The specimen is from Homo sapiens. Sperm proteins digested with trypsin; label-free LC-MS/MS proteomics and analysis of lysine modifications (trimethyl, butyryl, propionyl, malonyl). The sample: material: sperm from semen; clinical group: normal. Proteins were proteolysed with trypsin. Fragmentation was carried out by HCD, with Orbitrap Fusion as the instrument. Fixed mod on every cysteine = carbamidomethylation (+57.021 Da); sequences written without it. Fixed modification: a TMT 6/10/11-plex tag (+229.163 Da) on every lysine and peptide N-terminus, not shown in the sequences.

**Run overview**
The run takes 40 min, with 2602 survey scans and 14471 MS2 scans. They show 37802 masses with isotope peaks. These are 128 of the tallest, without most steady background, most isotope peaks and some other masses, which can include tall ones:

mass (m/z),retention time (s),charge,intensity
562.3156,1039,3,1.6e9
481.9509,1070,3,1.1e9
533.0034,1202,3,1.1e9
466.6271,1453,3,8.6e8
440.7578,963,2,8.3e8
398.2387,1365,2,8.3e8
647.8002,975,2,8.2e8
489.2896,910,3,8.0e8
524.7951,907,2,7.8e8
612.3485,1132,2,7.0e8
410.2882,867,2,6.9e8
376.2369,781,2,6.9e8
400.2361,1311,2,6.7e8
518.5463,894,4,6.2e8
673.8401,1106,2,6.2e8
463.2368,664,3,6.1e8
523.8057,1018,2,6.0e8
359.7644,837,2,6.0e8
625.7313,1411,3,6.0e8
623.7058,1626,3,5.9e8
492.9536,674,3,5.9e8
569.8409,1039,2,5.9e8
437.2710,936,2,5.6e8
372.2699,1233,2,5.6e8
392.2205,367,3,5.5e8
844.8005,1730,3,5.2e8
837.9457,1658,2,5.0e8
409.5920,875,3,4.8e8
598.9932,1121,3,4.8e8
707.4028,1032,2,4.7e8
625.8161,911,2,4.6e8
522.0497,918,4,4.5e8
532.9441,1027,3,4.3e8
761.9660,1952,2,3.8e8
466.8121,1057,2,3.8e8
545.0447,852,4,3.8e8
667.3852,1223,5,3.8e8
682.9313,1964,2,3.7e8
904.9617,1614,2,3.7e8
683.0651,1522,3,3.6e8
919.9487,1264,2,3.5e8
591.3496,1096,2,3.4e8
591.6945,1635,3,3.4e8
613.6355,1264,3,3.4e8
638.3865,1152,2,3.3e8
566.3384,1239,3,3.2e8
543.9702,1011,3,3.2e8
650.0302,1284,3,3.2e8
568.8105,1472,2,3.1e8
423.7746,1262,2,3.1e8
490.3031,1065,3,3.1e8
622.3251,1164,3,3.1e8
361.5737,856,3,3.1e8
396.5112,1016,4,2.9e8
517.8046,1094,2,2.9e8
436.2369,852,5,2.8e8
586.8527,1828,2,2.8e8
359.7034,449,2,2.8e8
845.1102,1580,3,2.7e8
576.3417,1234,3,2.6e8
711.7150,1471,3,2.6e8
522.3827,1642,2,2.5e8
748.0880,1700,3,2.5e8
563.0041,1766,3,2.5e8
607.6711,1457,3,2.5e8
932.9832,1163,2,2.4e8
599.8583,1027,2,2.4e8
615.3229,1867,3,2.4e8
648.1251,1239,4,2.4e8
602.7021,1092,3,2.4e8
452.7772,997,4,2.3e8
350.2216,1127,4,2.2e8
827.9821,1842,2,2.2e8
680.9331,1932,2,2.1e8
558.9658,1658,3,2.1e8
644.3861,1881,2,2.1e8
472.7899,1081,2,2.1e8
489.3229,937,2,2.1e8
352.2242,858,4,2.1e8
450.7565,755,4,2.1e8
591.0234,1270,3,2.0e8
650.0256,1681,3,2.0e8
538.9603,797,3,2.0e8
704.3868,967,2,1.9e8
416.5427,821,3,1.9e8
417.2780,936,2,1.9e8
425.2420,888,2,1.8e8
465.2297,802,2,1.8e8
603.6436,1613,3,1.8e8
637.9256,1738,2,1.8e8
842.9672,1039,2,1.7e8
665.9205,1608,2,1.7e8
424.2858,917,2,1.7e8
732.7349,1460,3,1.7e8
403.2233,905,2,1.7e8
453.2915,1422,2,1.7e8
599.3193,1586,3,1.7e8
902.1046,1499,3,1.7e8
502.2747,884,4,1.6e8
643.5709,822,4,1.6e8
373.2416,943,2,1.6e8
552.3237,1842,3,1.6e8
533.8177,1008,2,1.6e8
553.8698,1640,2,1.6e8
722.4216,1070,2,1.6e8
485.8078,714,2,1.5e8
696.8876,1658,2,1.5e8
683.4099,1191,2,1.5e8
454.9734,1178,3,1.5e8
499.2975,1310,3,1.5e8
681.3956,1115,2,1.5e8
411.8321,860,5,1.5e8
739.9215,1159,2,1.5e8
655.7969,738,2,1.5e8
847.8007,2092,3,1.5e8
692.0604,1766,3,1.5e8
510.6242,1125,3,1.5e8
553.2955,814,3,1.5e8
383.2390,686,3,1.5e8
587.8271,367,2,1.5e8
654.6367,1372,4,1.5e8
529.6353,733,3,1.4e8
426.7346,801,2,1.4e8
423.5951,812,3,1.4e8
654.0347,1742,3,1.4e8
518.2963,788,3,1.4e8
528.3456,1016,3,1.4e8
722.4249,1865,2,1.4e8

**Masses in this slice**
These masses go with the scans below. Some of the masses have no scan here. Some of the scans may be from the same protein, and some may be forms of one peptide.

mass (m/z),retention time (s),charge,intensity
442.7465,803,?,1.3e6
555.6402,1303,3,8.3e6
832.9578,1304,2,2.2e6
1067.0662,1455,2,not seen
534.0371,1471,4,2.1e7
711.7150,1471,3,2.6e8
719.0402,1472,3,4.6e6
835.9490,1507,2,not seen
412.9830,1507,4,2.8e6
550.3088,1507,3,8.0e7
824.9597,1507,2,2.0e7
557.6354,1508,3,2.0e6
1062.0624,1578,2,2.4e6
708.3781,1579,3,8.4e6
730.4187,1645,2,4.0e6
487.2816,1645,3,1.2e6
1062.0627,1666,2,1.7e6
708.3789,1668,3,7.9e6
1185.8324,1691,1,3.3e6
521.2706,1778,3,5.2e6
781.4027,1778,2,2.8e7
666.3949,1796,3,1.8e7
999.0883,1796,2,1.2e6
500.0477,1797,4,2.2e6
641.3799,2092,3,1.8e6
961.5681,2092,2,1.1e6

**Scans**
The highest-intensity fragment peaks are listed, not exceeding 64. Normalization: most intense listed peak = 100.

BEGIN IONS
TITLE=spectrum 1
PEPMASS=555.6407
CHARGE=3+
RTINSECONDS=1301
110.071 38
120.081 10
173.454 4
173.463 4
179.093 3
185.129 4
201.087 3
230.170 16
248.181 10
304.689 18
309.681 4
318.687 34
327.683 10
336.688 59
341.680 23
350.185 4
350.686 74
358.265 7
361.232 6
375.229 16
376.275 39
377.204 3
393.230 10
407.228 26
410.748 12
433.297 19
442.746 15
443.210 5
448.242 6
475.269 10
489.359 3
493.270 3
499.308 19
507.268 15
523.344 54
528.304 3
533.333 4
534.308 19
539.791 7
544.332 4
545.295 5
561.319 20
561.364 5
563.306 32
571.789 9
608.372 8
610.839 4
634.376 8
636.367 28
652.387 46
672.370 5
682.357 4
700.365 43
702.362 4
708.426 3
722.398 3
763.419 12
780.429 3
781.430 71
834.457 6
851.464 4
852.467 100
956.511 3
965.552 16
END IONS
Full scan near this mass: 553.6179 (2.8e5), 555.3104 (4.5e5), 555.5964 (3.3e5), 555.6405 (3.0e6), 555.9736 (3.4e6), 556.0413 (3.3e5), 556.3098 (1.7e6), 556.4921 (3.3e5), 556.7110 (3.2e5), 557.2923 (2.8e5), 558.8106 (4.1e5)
Rank 1: M(ox)VSHLAEEFK, 0.99
Protein: Heat shock-related 70 kDa protein 2 (HSPA2, P54652)
Assigned peaks: y1 (376.28) | y2 (523.34) | y3 (652.39) | y4 (781.43) | y5 (852.47) | y6 (965.55) | b1 (377.20) | b3 (563.31) | b4 (700.37) | b4^2+ (350.69) | b5^2+ (407.23) | b6^2+ (442.75) | b7^2+ (507.27) | b8^2+ (571.79) | y1-H2O (358.27) | y3-H2O (634.38) | y4-H2O (763.42) | y5-H2O (834.46) | b3-CH4SO (499.31) | b3-H2O (545.30) | b4-CH4SO (636.37) | b4-H2O (682.36) | b4-H2O^2+ (341.68) | a4 (672.37) | prec-CH4SO^3+ (534.31) | internal LA (185.13) | internal AE (201.09) | imm H (110.07) | imm F (120.08) | tag ion (230.17)

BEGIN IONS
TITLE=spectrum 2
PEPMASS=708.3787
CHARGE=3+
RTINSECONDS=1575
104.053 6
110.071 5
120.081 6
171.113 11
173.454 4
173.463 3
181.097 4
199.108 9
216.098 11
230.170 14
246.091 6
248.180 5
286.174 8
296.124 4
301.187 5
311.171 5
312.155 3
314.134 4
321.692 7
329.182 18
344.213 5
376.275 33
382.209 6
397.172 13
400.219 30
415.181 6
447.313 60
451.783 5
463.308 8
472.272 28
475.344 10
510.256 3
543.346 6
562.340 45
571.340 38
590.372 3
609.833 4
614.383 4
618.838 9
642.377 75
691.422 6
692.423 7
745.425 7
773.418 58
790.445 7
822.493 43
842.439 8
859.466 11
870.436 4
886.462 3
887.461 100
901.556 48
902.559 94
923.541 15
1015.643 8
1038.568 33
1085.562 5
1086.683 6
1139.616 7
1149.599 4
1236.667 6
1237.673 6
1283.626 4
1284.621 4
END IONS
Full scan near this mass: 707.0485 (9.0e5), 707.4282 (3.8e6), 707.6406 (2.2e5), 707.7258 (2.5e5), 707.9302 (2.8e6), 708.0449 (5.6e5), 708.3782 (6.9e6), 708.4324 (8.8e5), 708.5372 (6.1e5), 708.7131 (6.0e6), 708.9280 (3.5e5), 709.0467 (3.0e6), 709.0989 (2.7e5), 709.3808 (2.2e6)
Rank 1: NQVAMNPTN(deam)TIFDAK, 0.99
Protein: Heat shock-related 70 kDa protein 2 (HSPA2, P54652)
Assigned peaks: y1 (376.28) | y2 (447.31) | y3 (562.34) | y5 (822.49) | y6 (923.54) | y7 (1038.57) | y8 (1139.62) | y9 (1236.67) | y9^2+ (618.84) | b1 (344.21) | b2 (472.27) | b3 (571.34) | b4 (642.38) | b5 (773.42) | b6 (887.46) | b8 (1085.56) | y9-H2O^2+ (609.83) | b6-NH3 (870.44) | b10-H2O (1283.63) | a3 (543.35) | a4 (614.38) | a5 (745.43) | a6 (859.47) | internal VA (171.11) | internal PT-H2O (181.10) | internal PT (199.11) | internal MN (246.09) | internal PTN(deam)-H2O (296.12) | internal PTN(deam) (314.13) | internal PTN(deam)T (415.18) | imm M (104.05) | imm F (120.08) | tag ion (230.17) | y9 M+1 (1237.67) | b10-H2O M+1 (1284.62)

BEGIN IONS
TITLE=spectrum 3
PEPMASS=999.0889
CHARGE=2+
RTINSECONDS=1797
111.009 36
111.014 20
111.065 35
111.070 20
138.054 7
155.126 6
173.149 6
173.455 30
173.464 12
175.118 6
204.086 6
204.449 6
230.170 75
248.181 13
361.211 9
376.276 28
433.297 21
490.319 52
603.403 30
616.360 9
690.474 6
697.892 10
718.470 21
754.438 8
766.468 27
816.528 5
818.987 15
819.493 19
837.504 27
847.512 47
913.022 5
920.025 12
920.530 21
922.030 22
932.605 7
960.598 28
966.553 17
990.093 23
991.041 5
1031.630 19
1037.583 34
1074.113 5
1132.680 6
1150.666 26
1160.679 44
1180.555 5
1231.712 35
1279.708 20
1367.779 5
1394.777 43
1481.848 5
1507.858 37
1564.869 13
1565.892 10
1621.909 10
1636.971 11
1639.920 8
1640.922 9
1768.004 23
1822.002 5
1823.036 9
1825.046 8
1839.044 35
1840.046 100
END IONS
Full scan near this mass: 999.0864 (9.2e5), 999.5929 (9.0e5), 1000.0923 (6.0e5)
Rank 1: MKEIAEAYLGGK, 0.99
Protein: Heat shock-related 70 kDa protein 2 (HSPA2, P54652)
Assigned peaks: y1 (376.28) | y2 (433.30) | y3 (490.32) | y4 (603.40) | y5 (766.47) | y6 (837.50) | y7 (966.55) | y8 (1037.58) | y9 (1150.67) | y10 (1279.71) | y11 (1636.97) | y11^2+ (818.99) | b1 (361.21) | b2 (718.47) | b3 (847.51) | b4 (960.60) | b5 (1031.63) | b6 (1160.68) | b7 (1231.71) | b7^2+ (616.36) | b8 (1394.78) | b8^2+ (697.89) | b9 (1507.86) | b9^2+ (754.44) | b10 (1564.87) | b11 (1621.91) | a2 (690.47) | a4 (932.61) | a6 (1132.68) | prec-H2O^2+ (990.09) | tag ion (230.17) | y11^2+ M+1 (819.49)

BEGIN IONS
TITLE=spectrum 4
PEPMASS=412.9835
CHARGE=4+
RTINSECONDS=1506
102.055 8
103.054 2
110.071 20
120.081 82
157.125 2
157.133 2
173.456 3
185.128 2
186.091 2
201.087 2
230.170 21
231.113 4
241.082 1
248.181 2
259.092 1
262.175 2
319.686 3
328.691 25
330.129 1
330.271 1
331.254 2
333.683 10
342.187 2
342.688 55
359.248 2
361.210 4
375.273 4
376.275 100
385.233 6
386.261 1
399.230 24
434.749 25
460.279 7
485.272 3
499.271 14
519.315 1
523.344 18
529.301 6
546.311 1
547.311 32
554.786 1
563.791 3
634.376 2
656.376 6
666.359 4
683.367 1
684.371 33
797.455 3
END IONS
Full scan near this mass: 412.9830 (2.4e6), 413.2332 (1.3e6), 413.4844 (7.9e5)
Against scan 1, the neutral mass is about 16.00 Da lighter. Recurring here: scan 1's y1 and y2. Moved by the same mass, divided by the ion's charge: scan 1's b1 to 361.21, b3 to 547.31, b4 to 684.37, b4^2+ to 342.69, b5^2+ to 399.23.
Rank 1: MVSHLAEEFK, 0.99
Protein: Heat shock-related 70 kDa protein 2 (HSPA2, P54652)
Assigned peaks: y1 (376.28) | y2 (523.34) | y2^2+ (262.18) | b1 (361.21) | b2 (460.28) | b3 (547.31) | b4 (684.37) | b4^2+ (342.69) | b5 (797.46) | b5^2+ (399.23) | b6^2+ (434.75) | b7^2+ (499.27) | b8^2+ (563.79) | y1-NH3 (359.25) | y3-H2O (634.38) | b3-H2O (529.30) | b4-H2O (666.36) | b4-H2O^2+ (333.68) | b8-H2O^2+ (554.79) | a3 (519.32) | a4 (656.38) | internal LA-CO (157.13) | internal LA (185.13) | internal AE (201.09) | internal EE-H2O (241.08) | internal EE (259.09) | internal AEE (330.13) | imm E (102.06) | imm H (110.07) | imm F (120.08) | tag ion (230.17)

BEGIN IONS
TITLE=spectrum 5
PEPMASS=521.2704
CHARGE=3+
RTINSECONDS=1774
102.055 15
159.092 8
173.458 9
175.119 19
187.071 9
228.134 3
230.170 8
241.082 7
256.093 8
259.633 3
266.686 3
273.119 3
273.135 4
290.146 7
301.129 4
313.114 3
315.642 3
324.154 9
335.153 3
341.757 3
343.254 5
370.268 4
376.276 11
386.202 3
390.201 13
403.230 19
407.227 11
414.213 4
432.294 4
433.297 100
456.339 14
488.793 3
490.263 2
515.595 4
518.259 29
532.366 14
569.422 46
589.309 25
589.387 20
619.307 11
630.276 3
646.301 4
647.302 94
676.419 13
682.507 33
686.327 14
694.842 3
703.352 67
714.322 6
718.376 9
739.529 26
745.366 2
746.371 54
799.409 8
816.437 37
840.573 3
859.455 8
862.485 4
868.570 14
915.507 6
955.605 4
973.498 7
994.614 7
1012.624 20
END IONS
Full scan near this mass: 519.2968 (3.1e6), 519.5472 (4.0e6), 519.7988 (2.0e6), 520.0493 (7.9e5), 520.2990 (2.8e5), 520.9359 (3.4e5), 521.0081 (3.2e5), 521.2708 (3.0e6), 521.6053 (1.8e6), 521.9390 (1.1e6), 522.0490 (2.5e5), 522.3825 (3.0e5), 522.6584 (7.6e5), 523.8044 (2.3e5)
Rank 1: CQEVINWLDR, 0.99
Protein: Heat shock-related 70 kDa protein 2 (HSPA2, P54652)
Assigned peaks: y1 (175.12) | y2 (290.15) | y3 (403.23) | y4 (589.31) | y5 (703.35) | y6 (816.44) | y7 (915.51) | b1 (390.20) | b2 (518.26) | b3 (647.30) | b4 (746.37) | b5 (859.46) | b6 (973.50) | y2-NH3 (273.12) | y3-NH3 (386.20) | y5-NH3 (686.33) | y6-NH3 (799.41) | b3-NH3 (630.28) | a2 (490.26) | a3 (619.31) | a4 (718.38) | prec-NH3^3+ (515.60) | internal IN (228.13) | internal NW-CO (273.14) | internal NW (301.13) | internal INW (414.21) | imm E (102.06) | imm W (159.09) | tag ion (230.17)

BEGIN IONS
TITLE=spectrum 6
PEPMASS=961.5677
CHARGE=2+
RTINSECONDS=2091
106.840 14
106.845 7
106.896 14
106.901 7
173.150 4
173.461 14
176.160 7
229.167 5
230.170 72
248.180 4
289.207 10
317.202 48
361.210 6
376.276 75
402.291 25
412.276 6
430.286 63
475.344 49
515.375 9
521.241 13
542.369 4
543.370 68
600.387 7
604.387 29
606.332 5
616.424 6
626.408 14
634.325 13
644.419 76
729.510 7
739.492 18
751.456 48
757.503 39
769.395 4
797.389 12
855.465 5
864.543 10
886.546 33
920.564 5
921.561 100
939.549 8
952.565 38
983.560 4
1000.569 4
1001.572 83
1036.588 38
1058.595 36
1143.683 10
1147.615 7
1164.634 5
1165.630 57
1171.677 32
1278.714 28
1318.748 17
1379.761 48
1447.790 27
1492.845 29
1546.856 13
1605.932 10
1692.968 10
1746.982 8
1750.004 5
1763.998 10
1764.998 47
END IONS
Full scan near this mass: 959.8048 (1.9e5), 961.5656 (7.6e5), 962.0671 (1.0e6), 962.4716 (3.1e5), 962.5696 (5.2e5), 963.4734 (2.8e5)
Rank 1: SILTIEDGIFEVK, 0.99
Protein: Heat shock-related 70 kDa protein 2 (HSPA2, P54652) (or a close relative)
Assigned peaks: y1 (376.28) | y2 (475.34) | y3 (604.39) | y4 (751.46) | y5 (864.54) | y6 (921.56) | y7 (1036.59) | y8 (1165.63) | y9 (1278.71) | y10 (1379.76) | y11 (1492.85) | y12 (1605.93) | b1 (317.20) | b2 (430.29) | b3 (543.37) | b4 (644.42) | b5 (757.50) | b6 (886.55) | b7 (1001.57) | b8 (1058.60) | b9 (1171.68) | b10 (1318.75) | b11 (1447.79) | b12 (1546.86) | y8-H2O (1147.62) | b2-H2O (412.28) | b4-H2O (626.41) | b5-H2O (739.49) | b7-H2O (983.56) | a1 (289.21) | a2 (402.29) | a3 (515.38) | a4 (616.42) | a5 (729.51) | a9 (1143.68) | prec-H2O^2+ (952.57) | tag ion (230.17)

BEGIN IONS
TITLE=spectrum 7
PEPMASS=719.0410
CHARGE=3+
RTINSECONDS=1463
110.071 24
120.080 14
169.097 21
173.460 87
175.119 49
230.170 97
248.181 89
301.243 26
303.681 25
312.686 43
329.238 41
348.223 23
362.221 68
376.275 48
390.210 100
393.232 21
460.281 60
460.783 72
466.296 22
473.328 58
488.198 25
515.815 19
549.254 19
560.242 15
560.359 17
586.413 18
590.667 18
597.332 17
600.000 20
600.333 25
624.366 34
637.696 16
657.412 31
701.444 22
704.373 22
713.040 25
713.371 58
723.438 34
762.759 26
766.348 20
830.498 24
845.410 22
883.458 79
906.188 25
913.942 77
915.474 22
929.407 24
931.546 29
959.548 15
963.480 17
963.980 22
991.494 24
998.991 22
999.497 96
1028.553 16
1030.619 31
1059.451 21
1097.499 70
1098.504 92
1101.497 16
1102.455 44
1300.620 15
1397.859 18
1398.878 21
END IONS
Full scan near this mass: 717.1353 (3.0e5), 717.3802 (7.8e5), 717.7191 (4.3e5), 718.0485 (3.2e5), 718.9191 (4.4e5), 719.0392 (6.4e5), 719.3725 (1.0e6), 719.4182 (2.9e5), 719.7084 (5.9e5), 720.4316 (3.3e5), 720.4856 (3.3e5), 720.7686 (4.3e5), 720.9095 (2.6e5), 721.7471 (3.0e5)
Rank 1: not identified

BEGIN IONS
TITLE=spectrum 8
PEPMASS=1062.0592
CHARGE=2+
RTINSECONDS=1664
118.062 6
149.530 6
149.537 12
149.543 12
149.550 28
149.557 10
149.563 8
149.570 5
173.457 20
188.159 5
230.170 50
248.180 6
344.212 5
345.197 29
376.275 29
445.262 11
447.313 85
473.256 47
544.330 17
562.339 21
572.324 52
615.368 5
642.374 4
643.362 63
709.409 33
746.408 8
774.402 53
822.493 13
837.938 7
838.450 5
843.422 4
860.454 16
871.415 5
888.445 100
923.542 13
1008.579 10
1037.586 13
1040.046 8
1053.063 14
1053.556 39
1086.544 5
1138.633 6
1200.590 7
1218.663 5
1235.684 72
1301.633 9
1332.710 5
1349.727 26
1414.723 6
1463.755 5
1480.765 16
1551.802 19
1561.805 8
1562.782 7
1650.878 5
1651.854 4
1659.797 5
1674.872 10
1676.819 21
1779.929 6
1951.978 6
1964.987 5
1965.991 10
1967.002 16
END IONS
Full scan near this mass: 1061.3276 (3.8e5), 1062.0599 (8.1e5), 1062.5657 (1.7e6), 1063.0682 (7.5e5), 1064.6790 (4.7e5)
Same neutral mass as scan 2, at another charge. A modification may sit on another residue here, which would move the fragments between the two sites. Recurring here: scan 2's y1, y2, y3, y5 and y6.
Rank 1: N(deam)QVAMNPTNTIFDAK, 0.85 or NQ(deam)VAMNPTNTIFDAK, 0.15
Too few site-determining ions to place the modification firmly.
Protein: Heat shock-related 70 kDa protein 2 (HSPA2, P54652)
Assigned peaks for the leading candidate: y1 (376.28) | y2 (447.31) | y3 (562.34) | y4 (709.41) | y5 (822.49) | y6 (923.54) | y7 (1037.59) | y8 (1138.63) | y9 (1235.68) | y10 (1349.73) | y11 (1480.77) | y12 (1551.80) | y13 (1650.88) | b1 (345.20) | b2 (473.26) | b3 (572.32) | b4 (643.36) | b5 (774.40) | b6 (888.45) | b8 (1086.54) | b9 (1200.59) | b10 (1301.63) | b11 (1414.72) | b13 (1676.82) | y9-NH3 (1218.66) | y10-NH3 (1332.71) | b6-NH3 (871.42) | b13-NH3 (1659.80) | a2 (445.26) | a3 (544.33) | a4 (615.37) | a5 (746.41) | a6 (860.45) | prec-H2O^2+ (1053.06) | prec-NH3^2+ (1053.56) | tag ion (230.17)

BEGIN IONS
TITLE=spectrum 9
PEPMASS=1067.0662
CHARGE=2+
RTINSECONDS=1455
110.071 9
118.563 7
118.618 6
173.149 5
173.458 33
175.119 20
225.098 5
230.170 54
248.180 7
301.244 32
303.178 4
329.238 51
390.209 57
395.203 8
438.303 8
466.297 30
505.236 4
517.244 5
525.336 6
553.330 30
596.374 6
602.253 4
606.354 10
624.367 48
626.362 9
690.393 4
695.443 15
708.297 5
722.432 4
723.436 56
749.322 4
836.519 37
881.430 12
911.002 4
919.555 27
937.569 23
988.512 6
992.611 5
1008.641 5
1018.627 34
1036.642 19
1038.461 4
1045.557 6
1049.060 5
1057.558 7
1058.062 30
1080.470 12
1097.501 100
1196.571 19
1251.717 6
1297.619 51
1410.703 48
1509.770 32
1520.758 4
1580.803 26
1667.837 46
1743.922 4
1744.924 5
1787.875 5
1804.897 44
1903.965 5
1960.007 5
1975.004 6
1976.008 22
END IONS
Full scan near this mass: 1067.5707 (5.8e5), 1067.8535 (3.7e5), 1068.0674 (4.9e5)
Rank 1: VHSAVITVPAYFNDSQR, 0.99
Protein: Heat shock-related 70 kDa protein 2 (HSPA2, P54652)
Assigned peaks: y1 (175.12) | y2 (303.18) | y3 (390.21) | y4 (505.24) | y9 (1097.50) | y10 (1196.57) | y11 (1297.62) | y12 (1410.70) | y13 (1509.77) | y14 (1580.80) | y15 (1667.84) | y16 (1804.90) | b1 (329.24) | b2 (466.30) | b3 (553.33) | b4 (624.37) | b5 (723.44) | b6 (836.52) | b7 (937.57) | b8 (1036.64) | b14 (1743.92) | y5-NH3 (602.25) | y6-NH3 (749.32) | y9-NH3 (1080.47) | y16-NH3 (1787.88) | b4-H2O (606.35) | b7-H2O (919.56) | b8-H2O (1018.63) | a1 (301.24) | a2 (438.30) | a3 (525.34) | a4 (596.37) | a5 (695.44) | a8 (1008.64) | prec-H2O^2+ (1058.06) | internal HS (225.10) | internal HSAV (395.20) | internal PAYFND (708.30) | imm H (110.07) | tag ion (230.17) | b14 M+1 (1744.92)

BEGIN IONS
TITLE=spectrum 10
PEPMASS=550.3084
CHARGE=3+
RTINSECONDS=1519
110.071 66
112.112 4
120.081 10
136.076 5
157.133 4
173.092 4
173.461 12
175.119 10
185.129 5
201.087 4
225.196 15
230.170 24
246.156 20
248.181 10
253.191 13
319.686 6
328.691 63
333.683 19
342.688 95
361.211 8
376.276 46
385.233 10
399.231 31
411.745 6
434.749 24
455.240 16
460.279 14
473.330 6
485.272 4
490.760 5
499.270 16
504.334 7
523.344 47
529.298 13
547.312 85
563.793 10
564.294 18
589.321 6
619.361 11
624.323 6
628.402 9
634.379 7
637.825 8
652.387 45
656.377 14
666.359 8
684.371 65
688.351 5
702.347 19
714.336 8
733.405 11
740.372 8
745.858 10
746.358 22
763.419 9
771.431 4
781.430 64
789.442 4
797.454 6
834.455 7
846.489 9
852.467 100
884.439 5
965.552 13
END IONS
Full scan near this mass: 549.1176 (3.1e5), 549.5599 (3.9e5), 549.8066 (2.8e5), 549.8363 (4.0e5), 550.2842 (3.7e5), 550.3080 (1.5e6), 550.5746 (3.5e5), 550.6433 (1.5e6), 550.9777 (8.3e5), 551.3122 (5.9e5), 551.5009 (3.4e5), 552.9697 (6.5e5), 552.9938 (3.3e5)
Same neutral mass as scan 4, in a different charge state and at about the same time. Shared peaks include that scan's b4^2+, b5, b5^2+, b6^2+, b7^2+, b8^2+, y1 and y2.
Rank 1: MVSHLAEEFK, 0.99
Protein: Heat shock-related 70 kDa protein 2 (HSPA2, P54652)
Assigned peaks: y1 (376.28) | y2 (523.34) | y3 (652.39) | y4 (781.43) | y5 (852.47) | y6 (965.55) | b1 (361.21) | b2 (460.28) | b3 (547.31) | b4 (684.37) | b4^2+ (342.69) | b5 (797.45) | b5^2+ (399.23) | b6^2+ (434.75) | b7^2+ (499.27) | b8^2+ (563.79) | y3-H2O (634.38) | y4-H2O (763.42) | y5-H2O (834.46) | b3-H2O (529.30) | b4-H2O (666.36) | b4-H2O^2+ (333.68) | a4 (656.38) | internal LA-CO (157.13) | internal AE-CO (173.09) | internal LA (185.13) | internal AE (201.09) | imm H (110.07) | imm F (120.08) | tag ion (230.17)

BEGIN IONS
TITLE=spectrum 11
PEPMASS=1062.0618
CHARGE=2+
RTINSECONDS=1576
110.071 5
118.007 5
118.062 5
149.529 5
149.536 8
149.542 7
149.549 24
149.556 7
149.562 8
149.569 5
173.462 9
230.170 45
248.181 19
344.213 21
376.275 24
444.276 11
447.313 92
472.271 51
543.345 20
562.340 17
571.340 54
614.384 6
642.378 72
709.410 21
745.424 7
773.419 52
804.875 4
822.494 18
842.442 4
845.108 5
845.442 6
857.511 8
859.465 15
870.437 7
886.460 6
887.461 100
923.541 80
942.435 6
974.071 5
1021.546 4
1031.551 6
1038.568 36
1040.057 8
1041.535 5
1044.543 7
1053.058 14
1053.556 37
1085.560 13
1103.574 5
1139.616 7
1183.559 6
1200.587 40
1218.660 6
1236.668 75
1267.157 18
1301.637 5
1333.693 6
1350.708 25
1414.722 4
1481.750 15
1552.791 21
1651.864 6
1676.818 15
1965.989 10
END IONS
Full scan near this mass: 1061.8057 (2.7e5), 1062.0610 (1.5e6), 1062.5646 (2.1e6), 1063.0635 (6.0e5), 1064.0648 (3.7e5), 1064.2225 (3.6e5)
Same precursor as scan 8. A modification may sit on another residue here, which would move the fragments between the two sites. Recurring here: that scan's b11, b13, y1, y2, y3, y4, y5 and y6.
Rank 1: NQVAMNPTN(deam)TIFDAK, 0.99
Protein: Heat shock-related 70 kDa protein 2 (HSPA2, P54652)
Assigned peaks: y1 (376.28) | y2 (447.31) | y3 (562.34) | y4 (709.41) | y5 (822.49) | y6 (923.54) | y7 (1038.57) | y8 (1139.62) | y9 (1236.67) | y10 (1350.71) | y11 (1481.75) | y12 (1552.79) | y13 (1651.86) | b1 (344.21) | b2 (472.27) | b3 (571.34) | b4 (642.38) | b5 (773.42) | b6 (887.46) | b8 (1085.56) | b9 (1200.59) | b10 (1301.64) | b11 (1414.72) | b13 (1676.82) | y7-NH3 (1021.55) | y9-H2O (1218.66) | y10-NH3 (1333.69) | b6-NH3 (870.44) | b9-NH3 (1183.56) | a2 (444.28) | a3 (543.35) | a4 (614.38) | a5 (745.42) | a6 (859.47) | prec-H2O^2+ (1053.06) | prec-NH3^2+ (1053.56) | tag ion (230.17)

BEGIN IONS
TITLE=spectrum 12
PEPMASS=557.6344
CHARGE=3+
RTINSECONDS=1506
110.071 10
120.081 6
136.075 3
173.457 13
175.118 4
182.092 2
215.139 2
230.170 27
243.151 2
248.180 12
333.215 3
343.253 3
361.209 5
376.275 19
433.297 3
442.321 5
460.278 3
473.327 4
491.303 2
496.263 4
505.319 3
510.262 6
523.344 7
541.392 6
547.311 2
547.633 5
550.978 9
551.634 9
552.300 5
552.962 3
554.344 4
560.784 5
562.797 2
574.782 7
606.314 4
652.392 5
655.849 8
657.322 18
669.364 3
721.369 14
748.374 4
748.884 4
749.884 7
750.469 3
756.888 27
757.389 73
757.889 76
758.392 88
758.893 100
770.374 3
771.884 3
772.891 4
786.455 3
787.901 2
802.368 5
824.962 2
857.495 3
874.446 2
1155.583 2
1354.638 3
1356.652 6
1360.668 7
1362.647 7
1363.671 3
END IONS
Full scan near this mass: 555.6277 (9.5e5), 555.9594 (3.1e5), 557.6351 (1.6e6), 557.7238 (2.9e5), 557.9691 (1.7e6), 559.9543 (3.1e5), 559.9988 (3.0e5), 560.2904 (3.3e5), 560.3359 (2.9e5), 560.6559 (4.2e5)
Rank 1: MVSHLAEEFK plus a sodium ion in place of a proton (+21.982 Da), site not determined, 0.40
Protein: Heat shock-related 70 kDa protein 2 (HSPA2, P54652), if the peptide is right
Assigned peaks: y1 (376.28) | y2 (523.34) | y3 (652.39) | y5 (874.45) | y7^2+ (562.80) | y8^2+ (606.31) | y9^2+ (655.85) | b1 (361.21) | b2 (460.28) | b3 (547.31) | b7^2+ (510.26) | b8^2+ (574.78) | a1 (333.22) | prec-H2O^3+ (551.63) | imm H (110.07) | imm F (120.08) | tag ion (230.17)

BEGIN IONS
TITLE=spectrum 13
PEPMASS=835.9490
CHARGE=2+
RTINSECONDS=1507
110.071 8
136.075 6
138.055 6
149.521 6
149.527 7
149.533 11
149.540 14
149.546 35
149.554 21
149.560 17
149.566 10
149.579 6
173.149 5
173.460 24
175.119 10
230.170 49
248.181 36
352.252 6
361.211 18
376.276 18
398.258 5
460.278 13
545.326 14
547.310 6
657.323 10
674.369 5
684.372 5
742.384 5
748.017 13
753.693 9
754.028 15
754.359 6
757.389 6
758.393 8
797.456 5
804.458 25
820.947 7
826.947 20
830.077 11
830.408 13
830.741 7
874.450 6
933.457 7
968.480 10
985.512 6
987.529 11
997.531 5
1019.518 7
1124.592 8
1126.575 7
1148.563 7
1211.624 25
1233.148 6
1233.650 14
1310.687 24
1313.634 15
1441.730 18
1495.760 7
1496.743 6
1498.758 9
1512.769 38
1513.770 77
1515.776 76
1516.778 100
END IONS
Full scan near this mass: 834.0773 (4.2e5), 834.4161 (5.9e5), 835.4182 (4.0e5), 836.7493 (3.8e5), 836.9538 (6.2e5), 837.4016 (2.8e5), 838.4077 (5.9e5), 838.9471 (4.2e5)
Rank 1: no peptide assigned

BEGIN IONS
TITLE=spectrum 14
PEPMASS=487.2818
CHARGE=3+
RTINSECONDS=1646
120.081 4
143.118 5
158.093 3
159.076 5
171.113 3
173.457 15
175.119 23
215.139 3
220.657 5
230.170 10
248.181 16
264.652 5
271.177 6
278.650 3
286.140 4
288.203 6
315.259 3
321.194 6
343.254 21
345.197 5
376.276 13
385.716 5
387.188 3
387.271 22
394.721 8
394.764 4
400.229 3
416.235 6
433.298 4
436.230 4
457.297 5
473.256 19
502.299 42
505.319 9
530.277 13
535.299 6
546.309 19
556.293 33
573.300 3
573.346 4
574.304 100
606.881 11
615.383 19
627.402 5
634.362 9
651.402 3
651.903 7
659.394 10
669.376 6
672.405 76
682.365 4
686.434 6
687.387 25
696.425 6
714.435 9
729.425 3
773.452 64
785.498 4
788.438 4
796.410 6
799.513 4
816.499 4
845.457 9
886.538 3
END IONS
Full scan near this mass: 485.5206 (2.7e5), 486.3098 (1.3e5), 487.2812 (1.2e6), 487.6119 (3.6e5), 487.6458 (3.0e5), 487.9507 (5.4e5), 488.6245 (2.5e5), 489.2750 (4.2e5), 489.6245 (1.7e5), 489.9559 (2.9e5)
Rank 1: DAGTITGLN(deam)VLR, 0.99
Protein: Heat shock-related 70 kDa protein 2 (HSPA2, P54652)
Assigned peaks: y1 (175.12) | y2 (288.20) | y3 (387.27) | y4 (502.30) | y5 (615.38) | y6 (672.41) | y7 (773.45) | y8 (886.54) | b1 (345.20) | b2 (416.24) | b3 (473.26) | b4 (574.30) | b5 (687.39) | b6 (788.44) | b7 (845.46) | y1-NH3 (158.09) | y2-NH3 (271.18) | b4-H2O (556.29) | b5-H2O (669.38) | a4 (546.31) | a5 (659.39) | internal GL-CO (143.12) | internal GT (159.08) | internal GL (171.11) | internal TI (215.14) | internal GLN(deam) (286.14) | internal TGLN(deam) (387.19) | tag ion (230.17)

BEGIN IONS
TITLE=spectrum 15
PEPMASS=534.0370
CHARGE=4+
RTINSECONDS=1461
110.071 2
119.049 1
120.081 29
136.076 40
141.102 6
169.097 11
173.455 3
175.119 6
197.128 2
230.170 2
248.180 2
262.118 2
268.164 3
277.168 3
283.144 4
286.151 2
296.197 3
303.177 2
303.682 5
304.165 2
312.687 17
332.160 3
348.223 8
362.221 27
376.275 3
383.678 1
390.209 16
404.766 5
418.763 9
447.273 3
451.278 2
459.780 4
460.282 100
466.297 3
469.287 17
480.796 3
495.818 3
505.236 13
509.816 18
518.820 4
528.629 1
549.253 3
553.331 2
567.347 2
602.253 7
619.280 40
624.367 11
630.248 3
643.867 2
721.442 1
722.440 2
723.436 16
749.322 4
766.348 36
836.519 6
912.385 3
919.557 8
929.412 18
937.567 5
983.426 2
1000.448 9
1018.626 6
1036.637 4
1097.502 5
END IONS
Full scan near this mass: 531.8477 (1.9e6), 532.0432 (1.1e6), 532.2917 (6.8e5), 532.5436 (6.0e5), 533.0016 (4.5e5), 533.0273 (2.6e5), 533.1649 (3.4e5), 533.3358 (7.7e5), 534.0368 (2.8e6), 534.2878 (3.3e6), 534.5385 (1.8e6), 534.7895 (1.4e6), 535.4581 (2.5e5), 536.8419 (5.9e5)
Same neutral mass as scan 9, in a different charge state and at about the same time. The peaks in common include that scan's b6, b7, b8, y1, y2, y3, y4 and y9.
Rank 1: VHSAVITVPAYFNDSQR, 0.99
Protein: Heat shock-related 70 kDa protein 2 (HSPA2, P54652)
Assigned peaks: y1 (175.12) | y2 (303.18) | y3 (390.21) | y4 (505.24) | y5 (619.28) | y6 (766.35) | y6^2+ (383.68) | y7 (929.41) | y8 (1000.45) | y9 (1097.50) | y9^2+ (549.25) | b2 (466.30) | b3 (553.33) | b3^2+ (277.17) | b4 (624.37) | b4^2+ (312.69) | b5 (723.44) | b5^2+ (362.22) | b6 (836.52) | b6^2+ (418.76) | b7 (937.57) | b7^2+ (469.29) | b8 (1036.64) | b8^2+ (518.82) | b9^2+ (567.35) | y2-NH3 (286.15) | y5-NH3 (602.25) | y6-NH3 (749.32) | y7-NH3 (912.39) | y8-NH3 (983.43) | b3-H2O^2+ (268.16) | b4-H2O^2+ (303.68) | b7-H2O (919.56) | b7-H2O^2+ (460.28) | b8-H2O (1018.63) | b8-H2O^2+ (509.82) | internal PA-CO (141.10) | internal PA (169.10) | internal VP (197.13) | internal FN (262.12) | internal PAY (332.16) | imm H (110.07) | imm F (120.08) | imm Y (136.08) | tag ion (230.17)

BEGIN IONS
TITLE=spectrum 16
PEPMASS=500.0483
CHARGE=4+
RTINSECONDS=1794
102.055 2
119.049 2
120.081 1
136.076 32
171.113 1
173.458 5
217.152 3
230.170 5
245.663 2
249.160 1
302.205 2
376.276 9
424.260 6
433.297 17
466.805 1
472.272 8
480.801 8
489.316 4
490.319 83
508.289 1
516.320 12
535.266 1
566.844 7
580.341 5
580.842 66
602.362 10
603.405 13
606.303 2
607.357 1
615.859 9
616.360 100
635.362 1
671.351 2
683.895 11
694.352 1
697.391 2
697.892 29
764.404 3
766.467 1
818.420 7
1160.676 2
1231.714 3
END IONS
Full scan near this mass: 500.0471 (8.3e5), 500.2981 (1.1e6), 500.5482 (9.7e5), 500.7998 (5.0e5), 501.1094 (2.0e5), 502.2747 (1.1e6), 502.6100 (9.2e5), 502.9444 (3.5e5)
Same neutral mass as scan 3, in a different charge state and at about the same time. Shared peaks include that scan's b7, b7^2+, b8^2+, y1, y2, y3, y4 and y5.
Rank 1: MKEIAEAYLGGK, 0.99
Protein: Heat shock-related 70 kDa protein 2 (HSPA2, P54652)
Assigned peaks: y1 (376.28) | y2 (433.30) | y2^2+ (217.15) | y3 (490.32) | y3^2+ (245.66) | y4 (603.41) | y4^2+ (302.21) | y5 (766.47) | b3^2+ (424.26) | b4^2+ (480.80) | b5^2+ (516.32) | b6 (1160.68) | b6^2+ (580.84) | b7 (1231.71) | b7^2+ (616.36) | b8^2+ (697.89) | b7-H2O^2+ (607.36) | internal LG (171.11) | imm E (102.06) | imm Y (136.08) | tag ion (230.17)

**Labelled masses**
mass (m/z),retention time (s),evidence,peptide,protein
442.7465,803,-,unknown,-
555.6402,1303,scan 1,M(ox)VSHLAEEFK,HSPA2
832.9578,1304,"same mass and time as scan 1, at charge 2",M(ox)VSHLAEEFK,HSPA2
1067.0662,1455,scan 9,VHSAVITVPAYFNDSQR,HSPA2
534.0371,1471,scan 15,VHSAVITVPAYFNDSQR,HSPA2
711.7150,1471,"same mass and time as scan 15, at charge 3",VHSAVITVPAYFNDSQR,HSPA2
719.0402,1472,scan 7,unknown,-
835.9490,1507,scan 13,unknown,-
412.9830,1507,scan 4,MVSHLAEEFK,HSPA2
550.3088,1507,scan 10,MVSHLAEEFK,HSPA2
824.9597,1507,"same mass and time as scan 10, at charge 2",MVSHLAEEFK,HSPA2
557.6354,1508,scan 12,MVSHLAEEFK + a sodium ion in place of a proton (+21.982 Da) (site open) (only a guess),"HSPA2, if the peptide is right"
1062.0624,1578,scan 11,NQVAMNPTN(deam)TIFDAK,HSPA2
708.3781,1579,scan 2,NQVAMNPTN(deam)TIFDAK,HSPA2
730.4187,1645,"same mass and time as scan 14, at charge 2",DAGTITGLN(deam)VLR,HSPA2
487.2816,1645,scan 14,DAGTITGLN(deam)VLR,HSPA2
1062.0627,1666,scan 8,N(deam)QVAMNPTNTIFDAK (site uncertain),HSPA2
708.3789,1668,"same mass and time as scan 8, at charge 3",N(deam)QVAMNPTNTIFDAK (site uncertain),HSPA2
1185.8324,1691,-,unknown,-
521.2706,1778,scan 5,CQEVINWLDR,HSPA2
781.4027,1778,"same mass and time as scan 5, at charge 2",CQEVINWLDR,HSPA2
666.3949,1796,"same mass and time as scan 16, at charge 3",MKEIAEAYLGGK,HSPA2
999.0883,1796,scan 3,MKEIAEAYLGGK,HSPA2
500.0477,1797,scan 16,MKEIAEAYLGGK,HSPA2
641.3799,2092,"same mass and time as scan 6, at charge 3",SILTIEDGIFEVK,HSPA2 (or a close relative)
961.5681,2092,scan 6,SILTIEDGIFEVK,HSPA2 (or a close relative)

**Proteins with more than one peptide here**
- Scans 1, 2, 3, 4, 5, 6, 8, 9, 10, 11, 14, 15 and 16: 7 peptides of Heat shock-related 70 kDa protein 2 (HSPA2, P54652). These scans cover residues 58-72, 128-156, 161-172, 211-223, 240-249 and 577-586 of its 639 residues. 1 of the peptides could also come from a close relative. Scan 12 may belong here too.